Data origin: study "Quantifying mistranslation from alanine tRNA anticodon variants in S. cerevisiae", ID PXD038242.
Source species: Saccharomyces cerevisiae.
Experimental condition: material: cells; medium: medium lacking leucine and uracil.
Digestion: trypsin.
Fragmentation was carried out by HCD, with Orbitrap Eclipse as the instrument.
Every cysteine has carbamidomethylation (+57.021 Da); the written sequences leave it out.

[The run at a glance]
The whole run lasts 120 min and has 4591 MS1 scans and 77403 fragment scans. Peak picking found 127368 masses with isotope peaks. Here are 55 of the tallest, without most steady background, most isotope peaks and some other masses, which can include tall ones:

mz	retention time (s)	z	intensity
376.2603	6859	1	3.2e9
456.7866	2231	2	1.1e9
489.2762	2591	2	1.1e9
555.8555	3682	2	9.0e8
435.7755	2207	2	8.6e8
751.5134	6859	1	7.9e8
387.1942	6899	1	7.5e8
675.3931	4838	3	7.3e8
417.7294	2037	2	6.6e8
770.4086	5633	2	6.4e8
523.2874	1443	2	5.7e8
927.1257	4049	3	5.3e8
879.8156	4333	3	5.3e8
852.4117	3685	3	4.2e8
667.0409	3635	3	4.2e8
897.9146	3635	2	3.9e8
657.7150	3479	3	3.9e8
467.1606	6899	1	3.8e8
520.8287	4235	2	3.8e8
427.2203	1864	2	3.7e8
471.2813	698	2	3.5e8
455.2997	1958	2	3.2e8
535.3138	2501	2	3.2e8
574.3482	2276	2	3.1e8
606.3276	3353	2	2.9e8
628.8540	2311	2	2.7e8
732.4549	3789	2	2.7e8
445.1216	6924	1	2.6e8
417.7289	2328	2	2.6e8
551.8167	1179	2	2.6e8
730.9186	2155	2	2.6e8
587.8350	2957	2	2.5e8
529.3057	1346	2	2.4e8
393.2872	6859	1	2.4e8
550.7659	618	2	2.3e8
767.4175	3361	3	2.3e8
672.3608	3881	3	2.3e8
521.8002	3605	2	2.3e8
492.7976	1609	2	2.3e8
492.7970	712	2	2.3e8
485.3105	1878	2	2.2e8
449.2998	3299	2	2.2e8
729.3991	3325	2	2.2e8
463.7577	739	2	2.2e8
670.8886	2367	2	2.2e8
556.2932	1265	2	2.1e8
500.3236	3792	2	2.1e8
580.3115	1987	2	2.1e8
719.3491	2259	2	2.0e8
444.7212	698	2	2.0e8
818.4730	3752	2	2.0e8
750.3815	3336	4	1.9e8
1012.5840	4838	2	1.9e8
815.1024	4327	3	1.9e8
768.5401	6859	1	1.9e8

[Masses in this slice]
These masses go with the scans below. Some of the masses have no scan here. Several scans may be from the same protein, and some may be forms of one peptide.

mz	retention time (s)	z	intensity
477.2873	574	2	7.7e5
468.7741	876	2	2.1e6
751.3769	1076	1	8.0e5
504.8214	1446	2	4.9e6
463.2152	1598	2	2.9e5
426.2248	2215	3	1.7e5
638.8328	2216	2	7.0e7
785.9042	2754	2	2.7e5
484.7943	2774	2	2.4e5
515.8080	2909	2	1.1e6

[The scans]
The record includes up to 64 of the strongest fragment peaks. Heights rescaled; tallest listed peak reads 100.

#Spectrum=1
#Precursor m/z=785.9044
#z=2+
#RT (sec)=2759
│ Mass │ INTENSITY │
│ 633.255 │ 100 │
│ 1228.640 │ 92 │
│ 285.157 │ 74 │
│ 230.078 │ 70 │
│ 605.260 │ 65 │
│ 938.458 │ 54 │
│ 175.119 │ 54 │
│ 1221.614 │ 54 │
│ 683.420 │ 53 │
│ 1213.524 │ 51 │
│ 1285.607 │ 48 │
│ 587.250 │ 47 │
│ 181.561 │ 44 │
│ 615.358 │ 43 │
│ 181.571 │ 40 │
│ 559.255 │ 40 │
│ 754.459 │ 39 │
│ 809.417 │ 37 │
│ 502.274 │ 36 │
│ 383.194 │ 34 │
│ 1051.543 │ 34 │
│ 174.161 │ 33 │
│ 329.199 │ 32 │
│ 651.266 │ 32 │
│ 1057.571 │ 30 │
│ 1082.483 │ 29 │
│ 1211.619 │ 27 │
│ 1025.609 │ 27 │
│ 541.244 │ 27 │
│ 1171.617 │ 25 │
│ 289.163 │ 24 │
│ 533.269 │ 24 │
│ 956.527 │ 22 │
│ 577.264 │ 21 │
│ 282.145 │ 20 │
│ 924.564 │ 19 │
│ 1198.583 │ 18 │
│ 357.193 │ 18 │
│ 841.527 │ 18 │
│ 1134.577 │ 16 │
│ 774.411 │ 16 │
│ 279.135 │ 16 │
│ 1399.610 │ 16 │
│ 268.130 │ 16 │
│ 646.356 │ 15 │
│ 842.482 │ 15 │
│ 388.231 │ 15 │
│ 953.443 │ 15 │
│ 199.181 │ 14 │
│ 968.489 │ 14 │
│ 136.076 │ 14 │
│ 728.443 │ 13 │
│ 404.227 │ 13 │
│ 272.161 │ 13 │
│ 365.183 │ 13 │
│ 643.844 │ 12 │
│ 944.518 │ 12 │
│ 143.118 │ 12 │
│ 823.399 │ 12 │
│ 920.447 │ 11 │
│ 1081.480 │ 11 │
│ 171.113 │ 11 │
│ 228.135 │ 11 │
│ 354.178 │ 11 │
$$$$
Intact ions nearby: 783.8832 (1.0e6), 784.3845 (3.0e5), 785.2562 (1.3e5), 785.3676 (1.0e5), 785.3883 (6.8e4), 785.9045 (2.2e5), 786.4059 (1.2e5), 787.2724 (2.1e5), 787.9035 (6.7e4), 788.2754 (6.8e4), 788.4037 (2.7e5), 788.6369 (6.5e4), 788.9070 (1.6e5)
Peptide: DNIGNTNNILNVNR
Probability: 99%
Alternatives: n/a
From: Nitrogen regulatory protein GLN3 (GLN3, P18494)
Ion assignments: {"y1": 175.119, "b2": 230.078, "internal-NIG": 285.157, "y2": 289.163, "y3": 388.231, "y4": 502.274, "y5": 615.358, "y6": 728.443, "y7": 842.482, "y8": 956.527, "y9": 1057.571, "y10": 1171.617, "y11-NH3": 1211.619, "y11": 1228.640}

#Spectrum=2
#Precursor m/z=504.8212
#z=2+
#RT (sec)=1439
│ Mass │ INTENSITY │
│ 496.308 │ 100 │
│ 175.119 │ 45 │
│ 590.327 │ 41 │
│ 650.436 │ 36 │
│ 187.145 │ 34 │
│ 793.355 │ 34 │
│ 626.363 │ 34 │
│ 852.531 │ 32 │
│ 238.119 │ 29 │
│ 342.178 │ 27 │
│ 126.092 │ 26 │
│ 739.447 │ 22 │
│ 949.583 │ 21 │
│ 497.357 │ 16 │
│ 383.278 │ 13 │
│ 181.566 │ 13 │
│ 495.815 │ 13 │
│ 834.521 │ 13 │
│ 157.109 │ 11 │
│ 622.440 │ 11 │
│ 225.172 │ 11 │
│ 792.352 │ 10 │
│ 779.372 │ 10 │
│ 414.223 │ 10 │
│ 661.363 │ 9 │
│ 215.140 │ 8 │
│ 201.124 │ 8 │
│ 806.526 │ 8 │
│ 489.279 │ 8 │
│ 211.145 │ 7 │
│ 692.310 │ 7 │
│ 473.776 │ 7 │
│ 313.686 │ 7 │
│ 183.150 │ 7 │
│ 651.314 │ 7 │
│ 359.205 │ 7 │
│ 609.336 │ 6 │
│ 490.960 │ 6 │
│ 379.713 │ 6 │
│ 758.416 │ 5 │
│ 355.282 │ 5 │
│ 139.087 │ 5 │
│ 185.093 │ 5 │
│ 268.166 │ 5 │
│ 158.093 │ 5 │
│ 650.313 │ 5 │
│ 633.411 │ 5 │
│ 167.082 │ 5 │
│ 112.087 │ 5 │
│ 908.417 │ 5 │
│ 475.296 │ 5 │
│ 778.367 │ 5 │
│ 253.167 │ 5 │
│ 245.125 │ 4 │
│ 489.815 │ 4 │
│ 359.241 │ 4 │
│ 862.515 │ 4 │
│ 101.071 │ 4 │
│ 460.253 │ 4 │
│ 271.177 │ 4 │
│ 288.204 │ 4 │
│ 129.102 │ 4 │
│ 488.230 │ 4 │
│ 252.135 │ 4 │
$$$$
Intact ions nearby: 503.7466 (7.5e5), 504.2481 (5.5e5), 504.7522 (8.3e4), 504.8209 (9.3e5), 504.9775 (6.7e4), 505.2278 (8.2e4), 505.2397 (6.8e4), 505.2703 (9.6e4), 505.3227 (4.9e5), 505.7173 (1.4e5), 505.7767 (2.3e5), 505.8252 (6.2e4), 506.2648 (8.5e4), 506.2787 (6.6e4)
Peptide: RILPK[Acetyl]PSR
Probability: 99%
Alternatives: n/a
From: Small ribosomal subunit protein eS7A (RPS7A, P26786) (or a close relative)
Ion assignments: {"imm. R-NH3": 112.087, "imm. K(ac)-NH3": 126.092, "y1-H2O": 157.109, "y1-NH3": 158.093, "internal-PS-H2O": 167.082, "y1": 175.119, "internal-LP-CO": 183.150, "internal-PS": 185.093, "internal-LP": 211.145, "y2-NH3": 245.125, "b2-NH3": 253.167, "internal-PK[Acetyl]": 268.166, "y5++": 313.686, "y3-NH3": 342.178, "a3": 355.282, "y3": 359.205, "b3": 383.278, "precursor-H2O++": 495.815, "precursor-NH3++": 496.308, "y5-NH3": 609.336, "a5": 622.440, "y5": 626.363, "b5-NH3": 633.411, "b5": 650.436, "y6": 739.447, "a7": 806.526, "b7": 834.521, "y7": 852.531}

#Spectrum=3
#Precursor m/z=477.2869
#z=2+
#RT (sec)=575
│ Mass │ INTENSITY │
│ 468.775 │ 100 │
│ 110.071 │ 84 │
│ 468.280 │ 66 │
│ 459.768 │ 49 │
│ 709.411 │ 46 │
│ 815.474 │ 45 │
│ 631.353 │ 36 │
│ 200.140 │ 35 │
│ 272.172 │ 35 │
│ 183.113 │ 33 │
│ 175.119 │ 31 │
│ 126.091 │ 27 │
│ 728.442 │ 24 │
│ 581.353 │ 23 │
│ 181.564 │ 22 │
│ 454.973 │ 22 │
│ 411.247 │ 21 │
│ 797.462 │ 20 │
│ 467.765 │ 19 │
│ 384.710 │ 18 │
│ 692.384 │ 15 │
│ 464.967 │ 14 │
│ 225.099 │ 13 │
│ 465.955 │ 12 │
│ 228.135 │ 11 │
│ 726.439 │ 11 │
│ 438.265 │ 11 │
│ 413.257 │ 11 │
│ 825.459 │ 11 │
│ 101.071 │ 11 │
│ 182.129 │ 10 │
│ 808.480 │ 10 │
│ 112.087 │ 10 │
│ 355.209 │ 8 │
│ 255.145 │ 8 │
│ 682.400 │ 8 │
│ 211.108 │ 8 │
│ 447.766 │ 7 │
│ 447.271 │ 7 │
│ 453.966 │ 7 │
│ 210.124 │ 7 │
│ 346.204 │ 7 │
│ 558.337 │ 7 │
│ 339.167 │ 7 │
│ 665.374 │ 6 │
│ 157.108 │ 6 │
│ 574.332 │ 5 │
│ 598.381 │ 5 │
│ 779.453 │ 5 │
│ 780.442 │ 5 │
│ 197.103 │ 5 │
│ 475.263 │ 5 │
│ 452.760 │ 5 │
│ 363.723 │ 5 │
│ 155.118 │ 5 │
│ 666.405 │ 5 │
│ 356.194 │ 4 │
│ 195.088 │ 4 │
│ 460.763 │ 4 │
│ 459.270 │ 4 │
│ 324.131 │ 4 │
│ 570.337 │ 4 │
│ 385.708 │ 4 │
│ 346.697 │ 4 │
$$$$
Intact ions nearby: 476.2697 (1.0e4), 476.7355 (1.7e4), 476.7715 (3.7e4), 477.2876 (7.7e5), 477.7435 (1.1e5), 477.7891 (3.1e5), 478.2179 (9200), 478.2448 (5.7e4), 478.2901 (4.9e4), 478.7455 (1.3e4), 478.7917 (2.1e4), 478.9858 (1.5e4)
Peptide: QVQK[Acetyl]RPR
Probability: 99%
Alternatives: n/a
From: Small ribosomal subunit protein eS7A (RPS7A, P26786) (or a close relative)
Ion assignments: {"a1": 101.071, "imm. R-NH3": 112.087, "imm. K(ac)-NH3": 126.091, "y1-H2O": 157.108, "y1": 175.119, "a2": 200.140, "b2-H2O": 210.124, "b2-NH3": 211.108, "b2": 228.135, "y2-NH3": 255.145, "y2": 272.172, "b3-NH3": 339.167, "y5-NH3++": 355.209, "b3": 356.194, "y5++": 363.723, "y3-NH3": 411.247, "y6++": 413.257, "precursor-H2O++": 468.280, "precursor-NH3++": 468.775, "y4-NH3": 581.353, "y4": 598.381, "b5-NH3": 665.374, "b5": 682.400, "y5-NH3": 709.411, "y5": 726.439, "b6": 779.453, "y6-NH3": 808.480}

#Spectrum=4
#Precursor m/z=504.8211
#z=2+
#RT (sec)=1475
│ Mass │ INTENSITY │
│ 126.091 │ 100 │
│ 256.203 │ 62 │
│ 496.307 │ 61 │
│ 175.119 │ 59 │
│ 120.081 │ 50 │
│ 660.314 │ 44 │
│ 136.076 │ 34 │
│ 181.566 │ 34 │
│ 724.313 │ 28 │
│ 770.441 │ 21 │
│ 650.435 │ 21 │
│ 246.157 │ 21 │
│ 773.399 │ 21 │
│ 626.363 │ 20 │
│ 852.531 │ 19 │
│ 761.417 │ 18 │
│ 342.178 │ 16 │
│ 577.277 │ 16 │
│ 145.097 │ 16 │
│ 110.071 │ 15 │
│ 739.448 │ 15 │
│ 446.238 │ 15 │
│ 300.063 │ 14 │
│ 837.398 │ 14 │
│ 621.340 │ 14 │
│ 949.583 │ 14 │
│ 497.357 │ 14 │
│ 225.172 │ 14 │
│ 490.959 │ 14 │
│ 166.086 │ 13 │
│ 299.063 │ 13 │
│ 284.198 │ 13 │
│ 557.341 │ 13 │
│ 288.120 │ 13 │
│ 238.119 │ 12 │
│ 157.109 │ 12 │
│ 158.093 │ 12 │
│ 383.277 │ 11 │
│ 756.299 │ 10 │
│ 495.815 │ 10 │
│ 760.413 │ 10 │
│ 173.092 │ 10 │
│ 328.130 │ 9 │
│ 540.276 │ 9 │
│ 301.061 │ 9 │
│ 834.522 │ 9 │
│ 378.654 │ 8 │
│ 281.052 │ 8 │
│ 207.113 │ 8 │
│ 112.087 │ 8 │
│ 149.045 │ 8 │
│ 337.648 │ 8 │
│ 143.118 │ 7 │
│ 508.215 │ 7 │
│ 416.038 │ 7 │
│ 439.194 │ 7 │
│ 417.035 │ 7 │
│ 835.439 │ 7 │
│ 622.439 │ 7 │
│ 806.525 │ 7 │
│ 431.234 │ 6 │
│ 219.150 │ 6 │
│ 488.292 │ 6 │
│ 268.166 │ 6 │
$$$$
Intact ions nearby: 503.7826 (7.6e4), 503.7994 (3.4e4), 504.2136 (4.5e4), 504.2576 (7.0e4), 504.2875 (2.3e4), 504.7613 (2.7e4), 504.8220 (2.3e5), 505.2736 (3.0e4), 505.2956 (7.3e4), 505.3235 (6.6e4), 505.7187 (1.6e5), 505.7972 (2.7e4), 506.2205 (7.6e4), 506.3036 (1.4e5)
The same precursor as scan 2. Shared peaks include that scan's b3, b5, b7, y1, y5, y6 and y7.
Peptide: RILPK[Acetyl]PSR
Probability: 99%
Alternatives: n/a
From: Small ribosomal subunit protein eS7A (RPS7A, P26786) (or a close relative)
Ion assignments: {"imm. R-NH3": 112.087, "imm. K(ac)-NH3": 126.091, "imm. K(ac)": 143.118, "y1-H2O": 157.109, "y1-NH3": 158.093, "y1": 175.119, "y3-NH3": 342.178, "b3": 383.277, "precursor-H2O++": 495.815, "precursor-NH3++": 496.307, "a5": 622.439, "y5": 626.363, "b5": 650.435, "y6": 739.448, "a7": 806.525, "b7": 834.522, "y7": 852.531}

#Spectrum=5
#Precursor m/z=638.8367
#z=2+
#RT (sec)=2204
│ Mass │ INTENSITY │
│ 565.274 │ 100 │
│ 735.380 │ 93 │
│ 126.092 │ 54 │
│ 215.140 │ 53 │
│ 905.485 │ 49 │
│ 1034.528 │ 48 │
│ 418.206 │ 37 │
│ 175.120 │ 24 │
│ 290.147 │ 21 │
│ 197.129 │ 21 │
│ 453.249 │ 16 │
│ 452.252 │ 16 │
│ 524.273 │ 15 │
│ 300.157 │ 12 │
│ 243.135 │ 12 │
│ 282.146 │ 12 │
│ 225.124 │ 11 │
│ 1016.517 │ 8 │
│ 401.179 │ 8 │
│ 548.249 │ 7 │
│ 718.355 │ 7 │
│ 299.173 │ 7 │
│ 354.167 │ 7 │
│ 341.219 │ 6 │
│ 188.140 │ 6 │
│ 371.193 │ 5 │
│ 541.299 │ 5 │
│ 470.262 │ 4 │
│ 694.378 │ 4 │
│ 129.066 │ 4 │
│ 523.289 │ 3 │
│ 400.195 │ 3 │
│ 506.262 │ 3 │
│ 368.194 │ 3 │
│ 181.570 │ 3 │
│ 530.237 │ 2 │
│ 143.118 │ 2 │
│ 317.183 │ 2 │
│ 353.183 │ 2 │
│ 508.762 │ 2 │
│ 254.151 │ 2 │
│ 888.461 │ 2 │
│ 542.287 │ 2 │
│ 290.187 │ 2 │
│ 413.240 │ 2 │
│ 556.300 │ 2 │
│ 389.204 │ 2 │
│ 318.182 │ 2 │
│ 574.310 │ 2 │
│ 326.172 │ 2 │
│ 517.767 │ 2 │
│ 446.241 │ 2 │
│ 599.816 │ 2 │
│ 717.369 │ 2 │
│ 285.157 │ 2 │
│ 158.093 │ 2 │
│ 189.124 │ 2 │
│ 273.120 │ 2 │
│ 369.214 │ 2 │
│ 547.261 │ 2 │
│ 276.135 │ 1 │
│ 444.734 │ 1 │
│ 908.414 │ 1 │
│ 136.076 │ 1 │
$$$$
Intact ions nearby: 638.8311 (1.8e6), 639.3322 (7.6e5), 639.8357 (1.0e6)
Peptide: ELEK[Acetyl]K[Acetyl]FQDR
Probability: 90%
Alternatives: n/a
From: Small ribosomal subunit protein eS7A (RPS7A, P26786)
Ion assignments: {"imm. K(ac)-NH3": 126.092, "imm. K(ac)": 143.118, "y1-NH3": 158.093, "y1": 175.120, "a2": 215.140, "b2-H2O": 225.124, "b2": 243.135, "y2-NH3": 273.120, "internal-FQ": 276.135, "internal-EK[Acetyl]-H2O": 282.146, "y2": 290.147, "internal-K[Acetyl]F-CO": 290.187, "internal-EK[Acetyl]": 300.157, "internal-K[Acetyl]F": 318.182, "internal-K[Acetyl]K[Acetyl]": 341.219, "b3-H2O": 354.167, "y5++": 368.194, "y3-H2O": 400.195, "y3-NH3": 401.179, "internal-LEK[Acetyl]": 413.240, "y3": 418.206, "y6-NH3++": 444.734, "internal-K[Acetyl]FQ": 446.241, "internal-EK[Acetyl]K[Acetyl]-H2O": 452.252, "y6++": 453.249, "internal-EK[Acetyl]K[Acetyl]": 470.262, "y7-H2O++": 508.762, "y7++": 517.767, "b4-H2O": 524.273, "b4": 542.287, "y4-H2O": 547.261, "y4-NH3": 548.249, "y4": 565.274, "y8++": 574.310, "b5-H2O": 694.378, "y5-H2O": 717.369, "y5-NH3": 718.355, "y5": 735.380, "y6-NH3": 888.461, "y6": 905.485, "y7-H2O": 1016.517, "y7": 1034.528}

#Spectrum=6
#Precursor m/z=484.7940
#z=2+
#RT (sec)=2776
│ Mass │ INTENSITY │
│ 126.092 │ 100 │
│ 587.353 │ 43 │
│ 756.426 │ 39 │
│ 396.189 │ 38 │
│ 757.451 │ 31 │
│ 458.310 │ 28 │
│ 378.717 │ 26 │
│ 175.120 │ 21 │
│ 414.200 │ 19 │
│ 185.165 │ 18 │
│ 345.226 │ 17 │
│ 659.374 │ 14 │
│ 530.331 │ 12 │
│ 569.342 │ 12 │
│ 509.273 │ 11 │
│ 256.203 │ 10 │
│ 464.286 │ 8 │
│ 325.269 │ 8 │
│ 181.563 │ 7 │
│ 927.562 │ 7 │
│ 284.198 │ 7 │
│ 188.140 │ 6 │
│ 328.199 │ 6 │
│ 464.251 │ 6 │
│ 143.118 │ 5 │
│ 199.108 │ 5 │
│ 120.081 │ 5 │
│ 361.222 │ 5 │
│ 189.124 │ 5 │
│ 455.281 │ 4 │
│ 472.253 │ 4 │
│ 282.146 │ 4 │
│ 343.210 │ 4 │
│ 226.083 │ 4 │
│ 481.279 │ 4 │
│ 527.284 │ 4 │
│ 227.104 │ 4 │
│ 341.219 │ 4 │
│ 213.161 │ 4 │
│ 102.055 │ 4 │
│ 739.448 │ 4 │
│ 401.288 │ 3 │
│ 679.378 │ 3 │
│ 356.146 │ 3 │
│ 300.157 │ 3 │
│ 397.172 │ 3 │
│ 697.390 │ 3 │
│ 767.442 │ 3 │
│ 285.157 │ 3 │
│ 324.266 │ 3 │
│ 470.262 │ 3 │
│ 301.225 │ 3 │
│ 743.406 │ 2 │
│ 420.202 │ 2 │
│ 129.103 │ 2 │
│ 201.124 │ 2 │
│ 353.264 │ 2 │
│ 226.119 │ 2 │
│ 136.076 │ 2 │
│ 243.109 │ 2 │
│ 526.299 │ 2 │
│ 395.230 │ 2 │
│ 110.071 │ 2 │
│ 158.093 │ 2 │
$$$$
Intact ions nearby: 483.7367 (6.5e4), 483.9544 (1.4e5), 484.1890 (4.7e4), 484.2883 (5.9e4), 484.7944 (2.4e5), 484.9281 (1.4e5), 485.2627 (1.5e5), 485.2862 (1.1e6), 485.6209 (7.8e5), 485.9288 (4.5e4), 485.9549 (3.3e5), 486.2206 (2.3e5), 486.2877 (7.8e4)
Peptide: VIPEEIIR
Probability: 98%
Alternatives: n/a
From: Nitrogen regulatory protein GLN3 (GLN3, P18494)
Ion assignments: {"imm. E": 102.055, "y1-NH3": 158.093, "y1": 175.120, "a2": 185.165, "b2": 213.161, "internal-PEE": 356.146, "y6++": 378.717, "y3": 401.288, "y4": 530.331, "y5": 659.374, "y6": 756.426}

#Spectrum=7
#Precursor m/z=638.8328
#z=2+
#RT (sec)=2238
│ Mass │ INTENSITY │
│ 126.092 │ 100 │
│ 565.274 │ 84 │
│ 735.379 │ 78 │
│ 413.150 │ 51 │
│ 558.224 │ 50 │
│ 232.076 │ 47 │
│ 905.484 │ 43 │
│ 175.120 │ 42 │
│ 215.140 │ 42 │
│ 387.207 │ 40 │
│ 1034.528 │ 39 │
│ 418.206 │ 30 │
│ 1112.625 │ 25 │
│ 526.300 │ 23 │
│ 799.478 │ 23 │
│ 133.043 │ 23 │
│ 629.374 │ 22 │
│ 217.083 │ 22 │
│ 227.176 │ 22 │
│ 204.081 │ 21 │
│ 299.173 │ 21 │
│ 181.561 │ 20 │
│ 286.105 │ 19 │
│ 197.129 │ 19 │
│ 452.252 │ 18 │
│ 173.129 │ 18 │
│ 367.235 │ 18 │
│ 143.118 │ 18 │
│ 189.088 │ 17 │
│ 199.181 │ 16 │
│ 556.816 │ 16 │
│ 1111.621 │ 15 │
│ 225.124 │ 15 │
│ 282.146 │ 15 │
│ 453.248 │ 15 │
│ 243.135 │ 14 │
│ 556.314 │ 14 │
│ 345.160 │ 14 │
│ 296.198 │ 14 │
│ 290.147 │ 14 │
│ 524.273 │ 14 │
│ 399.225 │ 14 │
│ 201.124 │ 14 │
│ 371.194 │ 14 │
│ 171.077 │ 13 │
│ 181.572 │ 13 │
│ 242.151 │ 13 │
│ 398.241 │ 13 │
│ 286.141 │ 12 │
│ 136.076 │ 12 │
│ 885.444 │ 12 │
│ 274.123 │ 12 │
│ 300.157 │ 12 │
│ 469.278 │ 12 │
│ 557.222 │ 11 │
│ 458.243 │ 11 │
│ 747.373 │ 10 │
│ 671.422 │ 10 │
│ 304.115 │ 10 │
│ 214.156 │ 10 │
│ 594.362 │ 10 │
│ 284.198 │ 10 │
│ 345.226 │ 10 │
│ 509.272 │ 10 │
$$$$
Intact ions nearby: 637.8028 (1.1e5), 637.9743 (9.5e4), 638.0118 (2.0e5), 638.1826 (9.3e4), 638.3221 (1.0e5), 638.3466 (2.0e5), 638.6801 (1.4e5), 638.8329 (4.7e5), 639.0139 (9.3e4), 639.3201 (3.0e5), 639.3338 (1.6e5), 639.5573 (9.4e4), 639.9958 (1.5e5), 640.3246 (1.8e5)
Same precursor as scan 5. The peaks in common include scan 5's y1, y2, y3, y4, y5, y6, y6++ and y7.
Peptide: ELEK[Acetyl]K[Acetyl]FQDR
Probability: 90%
Alternatives: n/a
From: Small ribosomal subunit protein eS7A (RPS7A, P26786)
Ion assignments: {"imm. K(ac)-NH3": 126.092, "imm. K(ac)": 143.118, "y1": 175.120, "a2": 215.140, "b2-H2O": 225.124, "b2": 243.135, "y2": 290.147, "y3": 418.206, "y6++": 453.248, "b4-H2O": 524.273, "y4": 565.274, "y5": 735.379, "y6": 905.484, "y7": 1034.528}

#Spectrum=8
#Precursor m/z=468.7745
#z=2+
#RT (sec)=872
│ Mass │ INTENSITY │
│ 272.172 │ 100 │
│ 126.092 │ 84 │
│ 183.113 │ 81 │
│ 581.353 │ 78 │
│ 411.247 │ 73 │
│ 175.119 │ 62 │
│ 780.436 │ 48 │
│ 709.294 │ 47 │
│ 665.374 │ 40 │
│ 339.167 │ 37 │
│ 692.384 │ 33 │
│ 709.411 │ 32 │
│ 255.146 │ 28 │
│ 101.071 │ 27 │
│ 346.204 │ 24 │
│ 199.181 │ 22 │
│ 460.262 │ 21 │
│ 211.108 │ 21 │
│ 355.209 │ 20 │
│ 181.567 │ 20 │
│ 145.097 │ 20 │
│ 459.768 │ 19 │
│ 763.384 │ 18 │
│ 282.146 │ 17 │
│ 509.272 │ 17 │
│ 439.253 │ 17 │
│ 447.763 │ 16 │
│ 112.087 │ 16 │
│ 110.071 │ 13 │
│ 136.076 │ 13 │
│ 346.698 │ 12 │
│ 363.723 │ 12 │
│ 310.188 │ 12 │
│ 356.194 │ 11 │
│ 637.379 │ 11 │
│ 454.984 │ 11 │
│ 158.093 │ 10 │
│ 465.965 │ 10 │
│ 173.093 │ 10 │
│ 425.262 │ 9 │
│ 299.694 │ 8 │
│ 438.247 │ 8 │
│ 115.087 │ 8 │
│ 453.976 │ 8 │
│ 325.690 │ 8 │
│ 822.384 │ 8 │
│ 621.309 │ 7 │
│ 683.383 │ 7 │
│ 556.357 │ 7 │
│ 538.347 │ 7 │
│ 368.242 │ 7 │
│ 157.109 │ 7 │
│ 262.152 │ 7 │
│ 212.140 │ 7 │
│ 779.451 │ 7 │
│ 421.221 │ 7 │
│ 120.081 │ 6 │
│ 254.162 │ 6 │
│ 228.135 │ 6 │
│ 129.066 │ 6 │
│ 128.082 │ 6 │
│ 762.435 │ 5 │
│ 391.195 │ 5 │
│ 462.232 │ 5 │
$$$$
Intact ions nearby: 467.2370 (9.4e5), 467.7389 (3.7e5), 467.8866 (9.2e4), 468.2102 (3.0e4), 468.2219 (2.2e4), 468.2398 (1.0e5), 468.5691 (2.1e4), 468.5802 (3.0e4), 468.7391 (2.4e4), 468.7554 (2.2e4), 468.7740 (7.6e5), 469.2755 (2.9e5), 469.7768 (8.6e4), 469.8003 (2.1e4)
Against scan 3, this peptide measures about 17.02 Da lighter. Shared peaks include scan 3's y1, y2 and y5++. Shifted by that mass: scan 3's b2 to 211.108, b3 to 339.167, b5 to 665.374, b6 to 762.435.
Peptide: [Gln->pyro-Glu]-QVQK[Acetyl]RPR
Probability: 99%
Alternatives: n/a
From: Small ribosomal subunit protein eS7A (RPS7A, P26786) (or a close relative)
Ion assignments: {"imm. Q": 101.071, "imm. R-NH3": 112.087, "imm. K(ac)-NH3": 126.092, "y1-H2O": 157.109, "y1-NH3": 158.093, "y1": 175.119, "a2": 183.113, "b2": 211.108, "internal-VQ": 228.135, "y2-H2O": 254.162, "y2-NH3": 255.146, "y2": 272.172, "y4++": 299.694, "b3": 339.167, "y5-NH3++": 355.209, "y5++": 363.723, "y3-NH3": 411.247, "precursor-H2O++": 459.768, "precursor-NH3++": 460.262, "b4": 509.272, "y4-NH3": 581.353, "a5": 637.379, "b5": 665.374, "y5-NH3": 709.411, "b6": 762.435}

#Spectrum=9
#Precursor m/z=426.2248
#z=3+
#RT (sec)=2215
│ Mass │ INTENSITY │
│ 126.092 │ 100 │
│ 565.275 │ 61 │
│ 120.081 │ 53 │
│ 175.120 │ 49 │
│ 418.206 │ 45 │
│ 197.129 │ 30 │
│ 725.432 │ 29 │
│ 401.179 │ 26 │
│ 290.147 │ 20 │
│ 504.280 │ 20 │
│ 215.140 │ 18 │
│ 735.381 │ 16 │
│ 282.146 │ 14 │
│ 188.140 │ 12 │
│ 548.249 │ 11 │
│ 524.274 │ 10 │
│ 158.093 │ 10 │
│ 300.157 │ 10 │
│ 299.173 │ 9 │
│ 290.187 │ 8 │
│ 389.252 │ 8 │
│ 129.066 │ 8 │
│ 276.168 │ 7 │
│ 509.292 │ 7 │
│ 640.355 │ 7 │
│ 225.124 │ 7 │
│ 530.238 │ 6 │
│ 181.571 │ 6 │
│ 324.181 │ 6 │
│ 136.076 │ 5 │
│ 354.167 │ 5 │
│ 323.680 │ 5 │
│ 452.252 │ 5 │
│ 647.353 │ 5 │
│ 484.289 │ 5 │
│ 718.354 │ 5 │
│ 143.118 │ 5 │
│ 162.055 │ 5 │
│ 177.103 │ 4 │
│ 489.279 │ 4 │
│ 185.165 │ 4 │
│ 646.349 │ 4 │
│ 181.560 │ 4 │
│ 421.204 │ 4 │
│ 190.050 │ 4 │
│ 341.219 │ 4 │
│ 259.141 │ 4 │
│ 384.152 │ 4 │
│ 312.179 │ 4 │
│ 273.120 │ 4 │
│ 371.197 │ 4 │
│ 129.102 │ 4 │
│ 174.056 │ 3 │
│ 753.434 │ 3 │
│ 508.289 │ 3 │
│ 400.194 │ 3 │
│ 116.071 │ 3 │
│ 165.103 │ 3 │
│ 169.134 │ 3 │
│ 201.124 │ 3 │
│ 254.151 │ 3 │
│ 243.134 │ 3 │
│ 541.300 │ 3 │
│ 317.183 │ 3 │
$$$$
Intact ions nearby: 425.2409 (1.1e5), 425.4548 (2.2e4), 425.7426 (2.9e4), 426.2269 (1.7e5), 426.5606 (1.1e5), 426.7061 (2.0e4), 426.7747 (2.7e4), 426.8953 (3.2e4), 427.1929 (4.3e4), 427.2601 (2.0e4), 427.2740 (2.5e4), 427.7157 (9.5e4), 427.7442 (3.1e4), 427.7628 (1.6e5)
Same neutral mass as scan 7, at another charge and at about the same time. Recurring here: that scan's b2, y1, y2, y3, y4 and y5.
Peptide: ELEK[Acetyl]K[Acetyl]FQDR
Probability: 90%
Alternatives: n/a
From: Small ribosomal subunit protein eS7A (RPS7A, P26786)
Ion assignments: {"imm. F": 120.081, "imm. K(ac)-NH3": 126.092, "imm. K(ac)": 143.118, "y1-NH3": 158.093, "y1": 175.120, "a2": 215.140, "b2-H2O": 225.124, "b2": 243.134, "y2-NH3": 273.120, "internal-EK[Acetyl]-H2O": 282.146, "y2": 290.147, "internal-EK[Acetyl]": 300.157, "internal-K[Acetyl]K[Acetyl]": 341.219, "b3-H2O": 354.167, "y3-H2O": 400.194, "y3-NH3": 401.179, "y3": 418.206, "b4-H2O": 524.274, "y4-NH3": 548.249, "y4": 565.275, "y5-NH3": 718.354, "y5": 735.381}

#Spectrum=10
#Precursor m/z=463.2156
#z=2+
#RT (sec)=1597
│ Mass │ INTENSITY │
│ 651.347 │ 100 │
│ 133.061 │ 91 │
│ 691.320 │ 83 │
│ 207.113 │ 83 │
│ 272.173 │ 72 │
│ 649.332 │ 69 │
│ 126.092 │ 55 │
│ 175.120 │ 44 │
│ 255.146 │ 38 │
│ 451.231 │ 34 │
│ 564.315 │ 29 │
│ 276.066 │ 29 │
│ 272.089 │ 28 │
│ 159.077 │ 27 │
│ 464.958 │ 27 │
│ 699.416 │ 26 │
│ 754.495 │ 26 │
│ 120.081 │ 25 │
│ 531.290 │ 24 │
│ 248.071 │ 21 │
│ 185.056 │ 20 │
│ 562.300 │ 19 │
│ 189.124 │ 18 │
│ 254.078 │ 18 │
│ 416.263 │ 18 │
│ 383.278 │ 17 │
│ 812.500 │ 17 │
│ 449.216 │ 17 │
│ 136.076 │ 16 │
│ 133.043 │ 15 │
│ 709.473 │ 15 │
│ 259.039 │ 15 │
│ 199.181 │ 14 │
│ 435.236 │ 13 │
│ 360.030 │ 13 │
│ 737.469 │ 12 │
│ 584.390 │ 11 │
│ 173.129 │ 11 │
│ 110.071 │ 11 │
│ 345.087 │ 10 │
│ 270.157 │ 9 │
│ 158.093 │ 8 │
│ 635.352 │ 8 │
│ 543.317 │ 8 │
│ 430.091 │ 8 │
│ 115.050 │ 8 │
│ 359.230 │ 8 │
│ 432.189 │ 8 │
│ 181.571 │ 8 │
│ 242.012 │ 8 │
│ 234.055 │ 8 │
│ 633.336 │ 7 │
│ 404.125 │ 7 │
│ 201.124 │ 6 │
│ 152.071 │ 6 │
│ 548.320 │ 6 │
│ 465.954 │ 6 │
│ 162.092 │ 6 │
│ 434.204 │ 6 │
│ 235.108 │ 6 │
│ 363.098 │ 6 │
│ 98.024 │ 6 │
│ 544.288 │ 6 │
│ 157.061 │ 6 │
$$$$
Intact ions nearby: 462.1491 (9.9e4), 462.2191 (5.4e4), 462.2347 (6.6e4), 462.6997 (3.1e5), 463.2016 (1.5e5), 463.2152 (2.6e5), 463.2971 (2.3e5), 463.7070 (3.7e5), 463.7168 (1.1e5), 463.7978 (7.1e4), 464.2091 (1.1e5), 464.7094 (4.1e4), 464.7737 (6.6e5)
Peptide: SFCDQIR
Probability: 95%
Alternatives: n/a
From: Regulator of V-ATPase in vacuolar membrane protein 2 (RAV2, Q03956)
Ion assignments: {"imm. F": 120.081, "imm. C(cam)": 133.043, "y1-NH3": 158.093, "y1": 175.120, "a2": 207.113, "b2": 235.108, "internal-CDQ": 404.125, "y3": 416.263, "y4": 531.290, "y5": 691.320}

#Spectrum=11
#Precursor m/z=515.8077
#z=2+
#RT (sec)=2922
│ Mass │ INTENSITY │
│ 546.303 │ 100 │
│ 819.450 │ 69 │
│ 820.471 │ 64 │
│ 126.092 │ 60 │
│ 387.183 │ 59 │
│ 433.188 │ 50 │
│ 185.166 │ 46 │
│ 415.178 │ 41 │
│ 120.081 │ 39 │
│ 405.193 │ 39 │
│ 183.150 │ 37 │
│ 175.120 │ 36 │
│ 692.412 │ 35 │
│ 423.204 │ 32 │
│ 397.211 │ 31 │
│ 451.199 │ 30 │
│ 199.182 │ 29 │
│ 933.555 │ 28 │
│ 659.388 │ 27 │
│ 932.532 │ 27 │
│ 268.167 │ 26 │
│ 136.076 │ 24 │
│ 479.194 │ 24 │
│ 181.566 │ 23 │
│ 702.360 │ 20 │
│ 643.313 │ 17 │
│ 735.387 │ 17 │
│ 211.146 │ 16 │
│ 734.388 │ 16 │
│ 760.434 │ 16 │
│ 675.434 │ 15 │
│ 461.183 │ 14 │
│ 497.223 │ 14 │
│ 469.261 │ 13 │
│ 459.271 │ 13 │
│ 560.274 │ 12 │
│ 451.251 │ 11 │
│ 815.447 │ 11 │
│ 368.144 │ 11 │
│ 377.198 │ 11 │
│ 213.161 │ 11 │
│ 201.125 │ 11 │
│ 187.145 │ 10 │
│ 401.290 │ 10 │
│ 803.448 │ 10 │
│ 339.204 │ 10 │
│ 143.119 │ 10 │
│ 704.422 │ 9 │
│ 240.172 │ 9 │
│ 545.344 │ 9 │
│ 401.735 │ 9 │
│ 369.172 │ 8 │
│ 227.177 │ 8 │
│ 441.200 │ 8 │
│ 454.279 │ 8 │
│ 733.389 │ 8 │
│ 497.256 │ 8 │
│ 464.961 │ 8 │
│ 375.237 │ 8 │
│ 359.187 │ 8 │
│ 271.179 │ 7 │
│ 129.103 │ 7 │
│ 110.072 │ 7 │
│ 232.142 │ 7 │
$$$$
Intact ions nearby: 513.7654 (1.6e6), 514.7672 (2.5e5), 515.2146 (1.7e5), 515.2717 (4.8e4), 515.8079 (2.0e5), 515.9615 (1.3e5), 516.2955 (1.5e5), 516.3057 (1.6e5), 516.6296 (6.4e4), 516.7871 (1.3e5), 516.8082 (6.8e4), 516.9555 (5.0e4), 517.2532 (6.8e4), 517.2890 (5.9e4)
Peptide: PLQFK[Acetyl]SIR
Probability: 99%
Alternatives: n/a
From: Small ribosomal subunit protein eS7A (RPS7A, P26786)
Ion assignments: {"imm. F": 120.081, "imm. K(ac)-NH3": 126.092, "imm. K(ac)": 143.119, "y1": 175.120, "a2": 183.150, "b2": 211.146, "y2-NH3": 271.179, "b3": 339.204, "y3": 375.237, "y6-H2O++": 401.735, "y4": 545.344, "y5": 692.412, "y6-NH3": 803.448, "y6": 820.471, "y7": 933.555}

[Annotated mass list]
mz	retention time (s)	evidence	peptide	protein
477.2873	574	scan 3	QVQK[Acetyl]RPR	RPS7A (or a close relative)
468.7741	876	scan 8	[Gln->pyro-Glu]-QVQK[Acetyl]RPR	RPS7A (or a close relative)
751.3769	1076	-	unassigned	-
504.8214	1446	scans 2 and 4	RILPK[Acetyl]PSR	RPS7A (or a close relative)
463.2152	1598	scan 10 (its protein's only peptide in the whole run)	SFCDQIR	RAV2 (rests on one peptide)
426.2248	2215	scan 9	ELEK[Acetyl]K[Acetyl]FQDR	RPS7A
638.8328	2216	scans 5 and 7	ELEK[Acetyl]K[Acetyl]FQDR	RPS7A
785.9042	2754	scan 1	DNIGNTNNILNVNR	GLN3
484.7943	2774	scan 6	VIPEEIIR	GLN3
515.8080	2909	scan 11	PLQFK[Acetyl]SIR	RPS7A

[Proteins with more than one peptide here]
- Scans 1 and 6: 2 peptides of Nitrogen regulatory protein GLN3 (GLN3, P18494). These scans cover residues 404-425 of its 730 residues.
- Scans 2, 3, 4, 5, 7, 8, 9 and 11: 4 peptides of Small ribosomal subunit protein eS7A (RPS7A, P26786). These scans cover residues 40-47, 80-88, 97-104 and 108-114 of its 190 residues. 2 of the peptides could also come from a close relative.